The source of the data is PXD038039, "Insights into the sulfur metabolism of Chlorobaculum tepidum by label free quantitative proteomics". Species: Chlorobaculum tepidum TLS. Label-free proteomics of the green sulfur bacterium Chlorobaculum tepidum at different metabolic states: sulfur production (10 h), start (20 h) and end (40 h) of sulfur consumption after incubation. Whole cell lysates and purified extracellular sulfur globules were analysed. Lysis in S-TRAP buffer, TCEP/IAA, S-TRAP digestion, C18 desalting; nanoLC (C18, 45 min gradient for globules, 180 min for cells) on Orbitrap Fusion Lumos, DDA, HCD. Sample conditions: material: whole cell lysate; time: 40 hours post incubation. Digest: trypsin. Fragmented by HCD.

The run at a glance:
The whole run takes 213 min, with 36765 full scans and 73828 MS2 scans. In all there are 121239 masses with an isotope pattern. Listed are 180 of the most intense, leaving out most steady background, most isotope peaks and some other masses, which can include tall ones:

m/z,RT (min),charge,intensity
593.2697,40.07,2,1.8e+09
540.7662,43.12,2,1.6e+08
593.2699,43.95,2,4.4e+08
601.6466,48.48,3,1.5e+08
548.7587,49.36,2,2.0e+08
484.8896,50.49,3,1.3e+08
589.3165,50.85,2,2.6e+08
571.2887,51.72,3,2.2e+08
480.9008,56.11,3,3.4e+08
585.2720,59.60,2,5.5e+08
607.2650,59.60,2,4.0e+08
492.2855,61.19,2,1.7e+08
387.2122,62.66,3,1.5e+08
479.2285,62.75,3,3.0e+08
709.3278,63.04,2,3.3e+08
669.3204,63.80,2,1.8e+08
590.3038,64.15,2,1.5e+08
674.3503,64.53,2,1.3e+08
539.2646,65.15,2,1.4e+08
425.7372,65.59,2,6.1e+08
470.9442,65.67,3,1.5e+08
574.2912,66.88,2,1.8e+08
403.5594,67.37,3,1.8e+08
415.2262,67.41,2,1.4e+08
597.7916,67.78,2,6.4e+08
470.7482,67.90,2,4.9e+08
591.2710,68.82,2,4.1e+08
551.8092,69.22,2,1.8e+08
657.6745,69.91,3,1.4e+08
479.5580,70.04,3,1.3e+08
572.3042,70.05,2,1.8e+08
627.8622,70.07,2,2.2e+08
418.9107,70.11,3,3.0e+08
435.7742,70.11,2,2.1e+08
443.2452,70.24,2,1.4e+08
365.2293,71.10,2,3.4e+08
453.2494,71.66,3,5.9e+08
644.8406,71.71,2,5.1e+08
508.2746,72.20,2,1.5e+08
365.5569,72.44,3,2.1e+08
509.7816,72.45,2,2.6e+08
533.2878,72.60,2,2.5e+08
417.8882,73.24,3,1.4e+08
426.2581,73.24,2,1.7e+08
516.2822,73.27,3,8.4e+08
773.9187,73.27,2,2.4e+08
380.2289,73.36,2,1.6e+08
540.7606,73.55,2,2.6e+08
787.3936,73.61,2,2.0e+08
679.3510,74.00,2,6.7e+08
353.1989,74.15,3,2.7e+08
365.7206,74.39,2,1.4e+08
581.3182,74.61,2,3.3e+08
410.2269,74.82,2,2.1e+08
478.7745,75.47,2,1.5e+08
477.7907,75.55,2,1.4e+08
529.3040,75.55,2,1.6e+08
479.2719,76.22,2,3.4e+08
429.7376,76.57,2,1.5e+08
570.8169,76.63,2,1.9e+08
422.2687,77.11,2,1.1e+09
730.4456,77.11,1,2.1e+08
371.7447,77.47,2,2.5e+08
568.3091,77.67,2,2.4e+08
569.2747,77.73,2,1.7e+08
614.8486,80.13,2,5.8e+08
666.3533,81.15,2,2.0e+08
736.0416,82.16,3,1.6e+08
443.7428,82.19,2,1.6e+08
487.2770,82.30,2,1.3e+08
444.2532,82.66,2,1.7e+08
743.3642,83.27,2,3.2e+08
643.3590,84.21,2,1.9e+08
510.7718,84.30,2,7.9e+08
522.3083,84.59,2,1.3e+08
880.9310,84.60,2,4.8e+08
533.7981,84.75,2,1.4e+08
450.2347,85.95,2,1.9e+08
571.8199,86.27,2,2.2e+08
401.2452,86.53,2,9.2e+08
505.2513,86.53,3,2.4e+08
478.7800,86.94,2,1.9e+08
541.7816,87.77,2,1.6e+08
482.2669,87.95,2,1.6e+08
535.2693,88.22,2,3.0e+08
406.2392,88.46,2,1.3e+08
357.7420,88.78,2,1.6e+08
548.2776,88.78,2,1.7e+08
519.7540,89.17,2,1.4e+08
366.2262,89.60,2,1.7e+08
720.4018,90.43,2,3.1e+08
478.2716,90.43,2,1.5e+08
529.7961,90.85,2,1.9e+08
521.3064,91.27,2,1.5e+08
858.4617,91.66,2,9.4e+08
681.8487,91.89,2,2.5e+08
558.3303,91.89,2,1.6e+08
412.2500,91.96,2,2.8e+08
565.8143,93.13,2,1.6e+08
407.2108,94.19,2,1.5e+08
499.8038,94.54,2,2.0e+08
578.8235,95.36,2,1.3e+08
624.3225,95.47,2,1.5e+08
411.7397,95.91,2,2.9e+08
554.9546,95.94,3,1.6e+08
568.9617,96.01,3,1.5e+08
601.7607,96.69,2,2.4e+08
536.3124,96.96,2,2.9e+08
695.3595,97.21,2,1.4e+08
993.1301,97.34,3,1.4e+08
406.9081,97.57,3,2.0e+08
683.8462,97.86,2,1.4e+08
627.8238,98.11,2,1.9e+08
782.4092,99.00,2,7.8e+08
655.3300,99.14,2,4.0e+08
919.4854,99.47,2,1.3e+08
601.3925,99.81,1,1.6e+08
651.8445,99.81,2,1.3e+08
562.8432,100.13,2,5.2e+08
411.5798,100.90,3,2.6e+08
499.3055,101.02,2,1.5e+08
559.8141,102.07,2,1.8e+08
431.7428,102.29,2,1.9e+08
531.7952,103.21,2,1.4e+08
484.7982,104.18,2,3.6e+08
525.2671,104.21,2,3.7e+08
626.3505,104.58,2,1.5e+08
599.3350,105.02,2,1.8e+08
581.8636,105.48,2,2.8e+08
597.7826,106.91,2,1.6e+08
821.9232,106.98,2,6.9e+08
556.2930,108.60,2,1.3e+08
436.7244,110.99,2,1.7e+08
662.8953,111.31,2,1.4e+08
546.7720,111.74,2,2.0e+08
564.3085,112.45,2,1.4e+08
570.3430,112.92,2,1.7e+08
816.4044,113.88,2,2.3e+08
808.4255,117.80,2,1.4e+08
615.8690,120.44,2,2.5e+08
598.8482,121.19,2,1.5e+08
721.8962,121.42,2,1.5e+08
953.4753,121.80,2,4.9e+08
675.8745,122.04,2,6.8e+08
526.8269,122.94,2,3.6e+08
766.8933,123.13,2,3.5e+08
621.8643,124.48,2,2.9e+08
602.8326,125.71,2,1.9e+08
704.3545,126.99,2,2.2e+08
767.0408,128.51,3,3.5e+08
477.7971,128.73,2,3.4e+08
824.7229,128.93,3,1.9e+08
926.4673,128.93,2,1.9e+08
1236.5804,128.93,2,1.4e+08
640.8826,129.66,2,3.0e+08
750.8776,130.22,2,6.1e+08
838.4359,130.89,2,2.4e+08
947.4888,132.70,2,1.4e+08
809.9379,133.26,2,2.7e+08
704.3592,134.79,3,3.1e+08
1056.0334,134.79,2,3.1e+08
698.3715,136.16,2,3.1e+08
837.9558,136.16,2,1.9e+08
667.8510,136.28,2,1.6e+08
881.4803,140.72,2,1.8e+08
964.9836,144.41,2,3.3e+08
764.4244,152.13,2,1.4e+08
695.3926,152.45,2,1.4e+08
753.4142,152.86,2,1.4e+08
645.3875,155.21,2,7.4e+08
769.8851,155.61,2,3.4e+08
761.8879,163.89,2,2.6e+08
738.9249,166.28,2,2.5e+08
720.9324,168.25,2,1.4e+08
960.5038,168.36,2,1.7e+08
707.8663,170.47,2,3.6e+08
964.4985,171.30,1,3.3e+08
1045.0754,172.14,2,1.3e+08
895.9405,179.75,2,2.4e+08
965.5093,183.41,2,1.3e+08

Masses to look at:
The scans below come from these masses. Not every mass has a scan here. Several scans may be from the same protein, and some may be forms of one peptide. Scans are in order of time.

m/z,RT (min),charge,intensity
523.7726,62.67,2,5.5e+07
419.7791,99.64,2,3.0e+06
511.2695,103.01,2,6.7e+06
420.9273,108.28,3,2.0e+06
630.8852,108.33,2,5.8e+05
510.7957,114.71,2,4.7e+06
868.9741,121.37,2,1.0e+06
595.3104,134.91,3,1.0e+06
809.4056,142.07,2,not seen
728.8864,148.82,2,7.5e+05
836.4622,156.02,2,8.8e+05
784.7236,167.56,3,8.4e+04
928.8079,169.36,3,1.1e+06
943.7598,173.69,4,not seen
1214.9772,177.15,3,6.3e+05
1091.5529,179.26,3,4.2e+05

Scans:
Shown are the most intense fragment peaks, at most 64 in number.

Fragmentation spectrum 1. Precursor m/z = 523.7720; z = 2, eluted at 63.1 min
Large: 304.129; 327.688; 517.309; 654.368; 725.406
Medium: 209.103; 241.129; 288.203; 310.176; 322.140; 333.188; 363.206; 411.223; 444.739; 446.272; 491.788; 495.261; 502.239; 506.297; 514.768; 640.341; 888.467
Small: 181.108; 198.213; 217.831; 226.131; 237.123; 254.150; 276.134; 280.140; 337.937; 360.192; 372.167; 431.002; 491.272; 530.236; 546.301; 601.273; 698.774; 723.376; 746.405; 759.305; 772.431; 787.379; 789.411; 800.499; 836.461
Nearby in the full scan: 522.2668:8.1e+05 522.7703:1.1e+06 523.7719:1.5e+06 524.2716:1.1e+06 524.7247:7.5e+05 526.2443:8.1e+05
Match: YSAAIAASHR - 0.60
Source protein: Alpha-amylase family protein (CT0340, Q8KFI6), if the peptide is right
Peak labels: y6 (654.368); y6 2+ (327.688); y7 (725.406); y7 2+ (363.206); b3 (322.140); b3-H2O (304.129); p-H2O 2+ (514.768)

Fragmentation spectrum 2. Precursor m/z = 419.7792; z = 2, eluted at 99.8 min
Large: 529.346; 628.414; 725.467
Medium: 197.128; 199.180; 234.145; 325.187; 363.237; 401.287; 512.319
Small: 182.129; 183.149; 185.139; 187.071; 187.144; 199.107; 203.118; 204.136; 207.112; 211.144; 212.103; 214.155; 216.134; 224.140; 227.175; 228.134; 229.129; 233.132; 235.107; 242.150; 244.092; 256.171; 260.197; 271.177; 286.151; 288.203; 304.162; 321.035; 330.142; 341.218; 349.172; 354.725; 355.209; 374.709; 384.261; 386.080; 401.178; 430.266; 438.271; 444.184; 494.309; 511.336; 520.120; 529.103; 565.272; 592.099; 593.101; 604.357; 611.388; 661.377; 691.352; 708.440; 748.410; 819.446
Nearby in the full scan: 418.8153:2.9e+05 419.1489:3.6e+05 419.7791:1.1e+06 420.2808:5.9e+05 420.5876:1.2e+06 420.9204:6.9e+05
Match: IPVQLIR - 0.99
Source protein: Alpha-amylase family protein (CT0340, Q8KFI6)
Peak labels: y2 (288.203); y3 (401.287); y4 (529.346); y5 (628.414); y6 (725.467); y6 2+ (363.237); b2 (211.144); b4 (438.271); y2-NH3 (271.177); y3-NH3 (384.261); y4-H2O (511.336); y4-NH3 (512.319); y5-NH3 (611.388); y6-NH3 (708.440); y6-NH3 2+ (354.725); a2 (183.149); internal PV (197.128); internal QL-CO (214.155); internal VQ (228.134); internal QL (242.150); internal PVQ (325.187); internal VQL (341.218)
Likely co-fragmented peptide: IILTASGGPFRK (3+), giving b2 (227.175); y5 (604.357); y6 (661.377); y7 (748.410); y8 (819.446)

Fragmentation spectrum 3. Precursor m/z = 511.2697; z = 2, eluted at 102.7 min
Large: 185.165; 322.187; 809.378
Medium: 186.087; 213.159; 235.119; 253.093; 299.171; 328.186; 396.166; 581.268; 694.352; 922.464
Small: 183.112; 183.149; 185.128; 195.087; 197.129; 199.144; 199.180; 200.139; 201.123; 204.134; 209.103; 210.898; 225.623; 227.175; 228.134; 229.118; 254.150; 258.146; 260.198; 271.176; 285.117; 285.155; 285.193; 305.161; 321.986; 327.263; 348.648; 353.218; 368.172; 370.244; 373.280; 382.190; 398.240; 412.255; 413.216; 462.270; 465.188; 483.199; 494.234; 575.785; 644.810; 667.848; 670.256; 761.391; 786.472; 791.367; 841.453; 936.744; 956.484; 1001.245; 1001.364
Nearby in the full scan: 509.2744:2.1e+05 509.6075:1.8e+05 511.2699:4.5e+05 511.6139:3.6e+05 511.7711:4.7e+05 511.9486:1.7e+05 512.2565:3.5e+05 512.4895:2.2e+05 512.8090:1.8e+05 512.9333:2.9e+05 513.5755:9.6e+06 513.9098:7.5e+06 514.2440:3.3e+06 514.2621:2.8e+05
Match: VIDLSGDFR - 0.99
Source protein: N-acetyl-gamma-glutamyl-phosphate reductase (argC, Q8KDE3)
Peak labels: y2 (322.187); y4 (494.234); y5 (581.268); y6 (694.352); y7 (809.378); y8 (922.464); b2 (213.159); b3 (328.186); y2-NH3 (305.161); y7-H2O (791.367); a2 (185.165); internal LS-H2O (183.112); internal LS (201.123); internal ID (229.118); internal LSG (258.146)

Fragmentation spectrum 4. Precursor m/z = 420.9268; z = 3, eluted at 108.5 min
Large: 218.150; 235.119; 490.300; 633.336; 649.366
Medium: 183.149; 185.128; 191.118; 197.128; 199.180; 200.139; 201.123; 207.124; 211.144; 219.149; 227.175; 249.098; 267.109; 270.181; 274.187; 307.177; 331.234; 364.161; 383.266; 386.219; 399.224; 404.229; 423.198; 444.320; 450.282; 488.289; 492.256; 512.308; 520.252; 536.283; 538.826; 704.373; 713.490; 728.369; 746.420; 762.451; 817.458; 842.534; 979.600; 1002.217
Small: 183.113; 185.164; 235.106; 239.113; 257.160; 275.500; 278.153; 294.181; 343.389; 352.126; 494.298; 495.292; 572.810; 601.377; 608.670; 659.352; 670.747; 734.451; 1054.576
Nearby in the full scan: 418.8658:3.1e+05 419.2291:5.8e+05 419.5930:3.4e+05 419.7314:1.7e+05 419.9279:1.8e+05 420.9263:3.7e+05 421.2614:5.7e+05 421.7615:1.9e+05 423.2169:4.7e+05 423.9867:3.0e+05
Match: LAPHEGVLLIAK - 0.99
Source protein: Alpha-amylase family protein (CT0340, Q8KFI6)
Peak labels: y2 (218.150); y3 (331.234); y4 (444.320); y7 (713.490); y8 (842.534); y9 (979.600); y9 2+ (490.300); y10 2+ (538.826); b2 (185.128); b7 (704.373); b8 (817.458); y2-H2O (200.139); y2-NH3 (201.123); internal GVL (270.181); internal PHE (364.161); internal GVLL (383.266); internal EGVL (399.224); internal HEGV (423.198); internal PHEGV (520.252); internal PHEGVL (633.336)

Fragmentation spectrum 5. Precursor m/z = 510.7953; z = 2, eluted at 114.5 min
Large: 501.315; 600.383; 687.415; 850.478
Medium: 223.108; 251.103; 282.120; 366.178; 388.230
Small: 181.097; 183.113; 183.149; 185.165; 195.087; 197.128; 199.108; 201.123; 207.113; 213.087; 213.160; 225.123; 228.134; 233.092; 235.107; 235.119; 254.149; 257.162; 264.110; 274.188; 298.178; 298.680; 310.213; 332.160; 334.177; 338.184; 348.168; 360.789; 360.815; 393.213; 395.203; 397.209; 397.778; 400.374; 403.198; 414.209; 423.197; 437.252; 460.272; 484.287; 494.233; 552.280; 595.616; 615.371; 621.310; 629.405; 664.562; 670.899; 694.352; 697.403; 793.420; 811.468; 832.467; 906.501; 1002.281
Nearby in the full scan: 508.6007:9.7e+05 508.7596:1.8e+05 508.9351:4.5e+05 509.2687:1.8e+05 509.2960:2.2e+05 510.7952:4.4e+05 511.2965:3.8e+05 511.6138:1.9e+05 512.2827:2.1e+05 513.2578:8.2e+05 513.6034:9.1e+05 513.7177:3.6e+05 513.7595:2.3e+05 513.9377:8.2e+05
Match: GIYSVLNVR - 0.99
Source protein: N-acetyl-gamma-glutamyl-phosphate reductase (argC, Q8KDE3)
Peak labels: y2 (274.188); y3 (388.230); y4 (501.315); y5 (600.383); y6 (687.415); y7 (850.478); b3 (334.177); y2-NH3 (257.162); y4-NH3 (484.287); y7-H2O (832.467); b4-H2O (403.198); internal VL-CO (185.165); internal VL (213.160); internal YS-CO (223.108); internal LN (228.134); internal YS-H2O (233.092); internal YS (251.103)

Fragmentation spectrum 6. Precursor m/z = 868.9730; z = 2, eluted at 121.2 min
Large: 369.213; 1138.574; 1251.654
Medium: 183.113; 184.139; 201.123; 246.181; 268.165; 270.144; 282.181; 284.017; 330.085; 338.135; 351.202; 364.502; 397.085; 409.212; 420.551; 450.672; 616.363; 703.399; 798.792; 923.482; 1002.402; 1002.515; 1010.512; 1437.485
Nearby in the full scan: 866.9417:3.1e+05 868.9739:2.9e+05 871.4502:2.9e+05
Match: VTVSVIGASGYSGAELVK - 0.90
Source protein: N-acetyl-gamma-glutamyl-phosphate reductase (argC, Q8KDE3)
Peak labels: y2 (246.181); y6 (616.363); y7 (703.399); y9 (923.482); y10 (1010.512); y12 (1138.574); y13 (1251.654); b2 (201.123); b2-H2O (183.113); b3-H2O (282.181); b4-H2O (369.213)

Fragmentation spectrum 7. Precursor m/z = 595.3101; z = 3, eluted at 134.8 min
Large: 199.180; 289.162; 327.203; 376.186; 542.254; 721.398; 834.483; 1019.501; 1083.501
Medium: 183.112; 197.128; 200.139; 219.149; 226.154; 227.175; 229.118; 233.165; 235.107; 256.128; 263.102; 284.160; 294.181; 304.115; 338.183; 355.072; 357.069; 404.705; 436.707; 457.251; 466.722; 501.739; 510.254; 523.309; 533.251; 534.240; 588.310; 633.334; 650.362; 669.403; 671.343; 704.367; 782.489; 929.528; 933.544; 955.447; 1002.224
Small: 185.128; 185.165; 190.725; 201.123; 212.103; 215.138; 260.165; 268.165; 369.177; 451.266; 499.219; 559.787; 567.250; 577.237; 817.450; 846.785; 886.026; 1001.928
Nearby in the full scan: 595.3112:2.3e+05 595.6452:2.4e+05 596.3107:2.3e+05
Match: LILDFVPNHM[Oxidation]ALDNR - 0.90
Source protein: Alpha-amylase family protein (CT0340, Q8KFI6)
Peak labels: y2 (289.162); y5 (588.310); y7 2+ (436.707); y9 (1083.501); y9 2+ (542.254); b2 (227.175); y6-CH4SO (671.343); y7-CH4SO 2+ (404.705); y9-CH4SO (1019.501); y9-CH4SO 2+ (510.254); y9-H2O 2+ (533.251); a2 (199.180); internal LDF (376.186)

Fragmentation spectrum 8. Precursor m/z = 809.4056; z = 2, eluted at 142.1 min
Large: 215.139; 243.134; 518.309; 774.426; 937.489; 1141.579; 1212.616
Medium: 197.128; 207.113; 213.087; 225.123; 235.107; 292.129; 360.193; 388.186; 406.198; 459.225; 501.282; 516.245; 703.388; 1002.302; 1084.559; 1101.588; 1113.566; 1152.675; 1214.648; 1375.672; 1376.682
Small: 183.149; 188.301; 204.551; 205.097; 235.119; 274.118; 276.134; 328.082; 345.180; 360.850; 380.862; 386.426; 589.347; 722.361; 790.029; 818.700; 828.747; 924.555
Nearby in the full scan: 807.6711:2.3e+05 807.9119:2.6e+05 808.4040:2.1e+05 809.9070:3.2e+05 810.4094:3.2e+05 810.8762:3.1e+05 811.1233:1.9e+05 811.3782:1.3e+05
Match: ELYAGFYANAPFVR - 0.99
Source protein: N-acetyl-gamma-glutamyl-phosphate reductase (argC, Q8KDE3)
Peak labels: y4 (518.309); y5 (589.347); y6 (703.388); y7 (774.426); y8 (937.489); y9 (1084.559); y10 (1141.579); y11 (1212.616); y12 (1375.672); b2 (243.134); b3 (406.198); y4-NH3 (501.282); b2-H2O (225.123); b3-H2O (388.186); b4-H2O (459.225); b5-H2O (516.245); a2 (215.139); internal GF (205.097); internal YA-CO (207.113); internal YA (235.107); internal AGF (276.134); internal YAG (292.129)

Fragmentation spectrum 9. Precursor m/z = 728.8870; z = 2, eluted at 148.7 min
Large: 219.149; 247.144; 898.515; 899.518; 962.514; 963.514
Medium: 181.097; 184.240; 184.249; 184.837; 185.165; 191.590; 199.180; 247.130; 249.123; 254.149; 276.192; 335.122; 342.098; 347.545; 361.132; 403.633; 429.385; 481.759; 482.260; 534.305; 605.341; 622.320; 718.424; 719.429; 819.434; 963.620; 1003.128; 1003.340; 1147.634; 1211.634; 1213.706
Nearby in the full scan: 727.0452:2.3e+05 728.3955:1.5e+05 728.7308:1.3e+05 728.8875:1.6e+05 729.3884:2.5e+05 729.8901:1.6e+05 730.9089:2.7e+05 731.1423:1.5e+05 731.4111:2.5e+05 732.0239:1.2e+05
Match: FVFTPM[Oxidation]IAPYVR - 0.90
Source protein: N-acetyl-gamma-glutamyl-phosphate reductase (argC, Q8KDE3)
Peak labels: y4 (534.305); y5 (605.341); y6 (718.424); y8 (962.514); y8 2+ (481.759); b2 (247.144); y8-CH4SO (898.515); a2 (219.149)

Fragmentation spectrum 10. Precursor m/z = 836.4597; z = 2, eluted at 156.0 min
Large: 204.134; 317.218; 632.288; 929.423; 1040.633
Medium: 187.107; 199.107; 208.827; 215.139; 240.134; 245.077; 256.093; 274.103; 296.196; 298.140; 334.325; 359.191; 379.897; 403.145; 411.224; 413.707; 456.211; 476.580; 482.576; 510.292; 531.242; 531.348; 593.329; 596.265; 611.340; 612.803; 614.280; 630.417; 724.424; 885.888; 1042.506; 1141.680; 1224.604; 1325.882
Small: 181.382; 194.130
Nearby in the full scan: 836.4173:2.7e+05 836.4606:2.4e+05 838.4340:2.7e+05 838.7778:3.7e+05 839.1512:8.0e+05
Match: unknown

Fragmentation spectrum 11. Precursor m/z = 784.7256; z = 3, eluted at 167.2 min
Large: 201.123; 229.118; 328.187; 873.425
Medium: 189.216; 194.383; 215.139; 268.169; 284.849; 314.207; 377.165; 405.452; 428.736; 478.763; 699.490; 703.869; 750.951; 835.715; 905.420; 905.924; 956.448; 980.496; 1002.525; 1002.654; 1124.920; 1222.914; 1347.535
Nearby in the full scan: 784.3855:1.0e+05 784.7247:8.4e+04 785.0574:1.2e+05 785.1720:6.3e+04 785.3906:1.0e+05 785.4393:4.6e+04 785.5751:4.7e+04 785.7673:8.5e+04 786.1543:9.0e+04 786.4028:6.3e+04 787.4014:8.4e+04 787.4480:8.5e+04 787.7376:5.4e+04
Match: no peptide assigned

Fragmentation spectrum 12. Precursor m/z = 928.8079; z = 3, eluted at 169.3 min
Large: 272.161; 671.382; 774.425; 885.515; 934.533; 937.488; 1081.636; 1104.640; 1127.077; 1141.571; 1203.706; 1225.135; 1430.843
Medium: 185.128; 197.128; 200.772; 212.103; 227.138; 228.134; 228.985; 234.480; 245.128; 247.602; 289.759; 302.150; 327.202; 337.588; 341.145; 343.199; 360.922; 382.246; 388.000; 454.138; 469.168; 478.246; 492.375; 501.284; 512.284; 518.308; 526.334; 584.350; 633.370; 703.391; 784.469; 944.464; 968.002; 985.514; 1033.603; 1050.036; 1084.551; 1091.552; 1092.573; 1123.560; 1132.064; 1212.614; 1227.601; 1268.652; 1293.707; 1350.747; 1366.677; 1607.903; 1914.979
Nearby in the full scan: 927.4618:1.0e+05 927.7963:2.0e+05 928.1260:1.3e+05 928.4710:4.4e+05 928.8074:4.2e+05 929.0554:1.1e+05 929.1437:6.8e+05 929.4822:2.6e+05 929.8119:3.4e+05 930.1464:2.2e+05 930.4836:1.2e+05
Against scan 8, the neutral mass is about 1166.61 Da heavier. Shared peaks include scan 8's y4, y6, y7, y8, y9, y10 and y11.
Match: LASPVAM[Oxidation]EPVRELYAGFYANAPFVR - 0.99
Source protein: N-acetyl-gamma-glutamyl-phosphate reductase (argC, Q8KDE3)
Peak labels: y4 (518.308); y6 (703.391); y7 (774.425); y8 (937.488); y9 (1084.551); y10 (1141.571); y11 (1212.614); y17 2+ (985.514); y18 2+ (1050.036); y19 2+ (1123.560); b2 (185.128); b3 (272.161); y4-NH3 (501.284); y19-CH4SO 2+ (1091.552)
Likely co-fragmented peptide: IVGGVGAVVAVSTLYPVVR (2+), giving b4 (327.202); y5 (633.370); y8 (934.533); y9 (1033.603); y10 (1104.640); y11 (1203.706); y14 (1430.843)

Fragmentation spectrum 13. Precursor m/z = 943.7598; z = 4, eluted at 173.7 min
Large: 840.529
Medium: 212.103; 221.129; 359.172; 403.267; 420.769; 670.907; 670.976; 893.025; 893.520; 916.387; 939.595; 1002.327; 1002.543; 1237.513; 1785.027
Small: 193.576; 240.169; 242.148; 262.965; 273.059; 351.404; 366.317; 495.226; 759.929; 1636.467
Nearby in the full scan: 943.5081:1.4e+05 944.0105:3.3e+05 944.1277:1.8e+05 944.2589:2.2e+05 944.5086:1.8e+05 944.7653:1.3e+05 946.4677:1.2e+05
Match: TFQTYAGQTNSDVYLLALPHGEALQLVPGIVAAGKK picked at isotope +1 - 0.60
Source protein: N-acetyl-gamma-glutamyl-phosphate reductase (argC, Q8KDE3), if the peptide is right
Peak labels: y4 (403.267); y9 (840.529); y9 2+ (420.769); y10 (939.595); y18 (1785.027); y18 2+ (893.025); b3-H2O (359.172); a2 (221.129); internal LQ (242.148); y18 2+ isotope (893.520)

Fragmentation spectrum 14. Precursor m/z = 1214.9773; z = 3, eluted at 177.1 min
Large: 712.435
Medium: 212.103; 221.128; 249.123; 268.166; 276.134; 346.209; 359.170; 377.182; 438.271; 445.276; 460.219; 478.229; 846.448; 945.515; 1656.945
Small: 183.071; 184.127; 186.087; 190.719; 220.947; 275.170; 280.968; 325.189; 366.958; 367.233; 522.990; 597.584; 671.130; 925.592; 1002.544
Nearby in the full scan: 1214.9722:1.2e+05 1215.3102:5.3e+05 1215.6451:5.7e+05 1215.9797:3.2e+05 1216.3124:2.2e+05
Match: TFQTYAGQTNSDVYLLALPHGEALQLVPGIVAAGK - 0.60
Source protein: N-acetyl-gamma-glutamyl-phosphate reductase (argC, Q8KDE3), if the peptide is right
Peak labels: y3 (275.170); y4 (346.209); y5 (445.276); y8 (712.435); y17 (1656.945); b2 (249.123); b3 (377.182); b4 (478.229); b3-H2O (359.170); b4-H2O (460.219); a2 (221.128); internal GQ (186.087); internal PGI (268.166); internal FQ (276.134); internal LVPG (367.233); internal QLVP (438.271)

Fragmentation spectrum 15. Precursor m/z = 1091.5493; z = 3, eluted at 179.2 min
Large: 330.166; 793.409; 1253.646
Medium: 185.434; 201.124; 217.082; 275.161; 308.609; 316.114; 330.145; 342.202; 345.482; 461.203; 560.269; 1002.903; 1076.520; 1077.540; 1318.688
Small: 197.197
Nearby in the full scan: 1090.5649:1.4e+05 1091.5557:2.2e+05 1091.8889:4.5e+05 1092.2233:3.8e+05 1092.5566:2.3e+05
Match: SELLDYLKDLQAEDIVSSPYSIPAYEVSK - 0.60
Source protein: Alpha-amylase family protein (CT0340, Q8KFI6), if the peptide is right
Peak labels: y7 (793.409); y11 (1253.646); b2 (217.082); b3 (330.166); b9 (1077.540); b11 (1318.688); internal SI (201.124); internal AED (316.114); internal LLD (342.202); internal PAYE (461.203); internal PAYEV (560.269)

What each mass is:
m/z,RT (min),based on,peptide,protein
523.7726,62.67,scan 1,YSAAIAASHR (uncertain),"Alpha-amylase family protein (Q8KFI6), if the peptide is right"
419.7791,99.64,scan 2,IPVQLIR,Alpha-amylase family protein (Q8KFI6)
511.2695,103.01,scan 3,VIDLSGDFR,argC
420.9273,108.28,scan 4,LAPHEGVLLIAK,Alpha-amylase family protein (Q8KFI6)
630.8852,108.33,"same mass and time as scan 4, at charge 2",LAPHEGVLLIAK,Alpha-amylase family protein (Q8KFI6)
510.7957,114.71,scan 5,GIYSVLNVR,argC
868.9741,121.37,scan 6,VTVSVIGASGYSGAELVK,argC
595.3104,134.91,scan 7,LILDFVPNHM[Oxidation]ALDNR,Alpha-amylase family protein (Q8KFI6)
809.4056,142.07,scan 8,ELYAGFYANAPFVR,argC
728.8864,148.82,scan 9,FVFTPM[Oxidation]IAPYVR,argC
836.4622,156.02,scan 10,unknown,-
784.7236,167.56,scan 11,unknown,-
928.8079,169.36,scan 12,LASPVAM[Oxidation]EPVRELYAGFYANAPFVR,argC
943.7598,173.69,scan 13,TFQTYAGQTNSDVYLLALPHGEALQLVPGIVAAGKK picked at isotope +1 (uncertain),"argC, if the peptide is right"
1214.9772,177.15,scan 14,TFQTYAGQTNSDVYLLALPHGEALQLVPGIVAAGK (uncertain),"argC, if the peptide is right"
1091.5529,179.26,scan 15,SELLDYLKDLQAEDIVSSPYSIPAYEVSK (uncertain),"Alpha-amylase family protein (Q8KFI6), if the peptide is right"

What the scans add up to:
- Scans 2, 4 and 7: 3 peptides of Alpha-amylase family protein (CT0340, Q8KFI6). These scans cover residues 72-86, 307-313 and 422-433 of its 435 residues. Scans 1 and 15 may belong here too.
- Scans 3, 5, 6, 8, 9 and 12: 6 peptides of N-acetyl-gamma-glutamyl-phosphate reductase (argC, Q8KDE3). These scans cover residues 11-28, 99-107 and 233-278 of its 341 residues. Scans 13 and 14 may belong here too.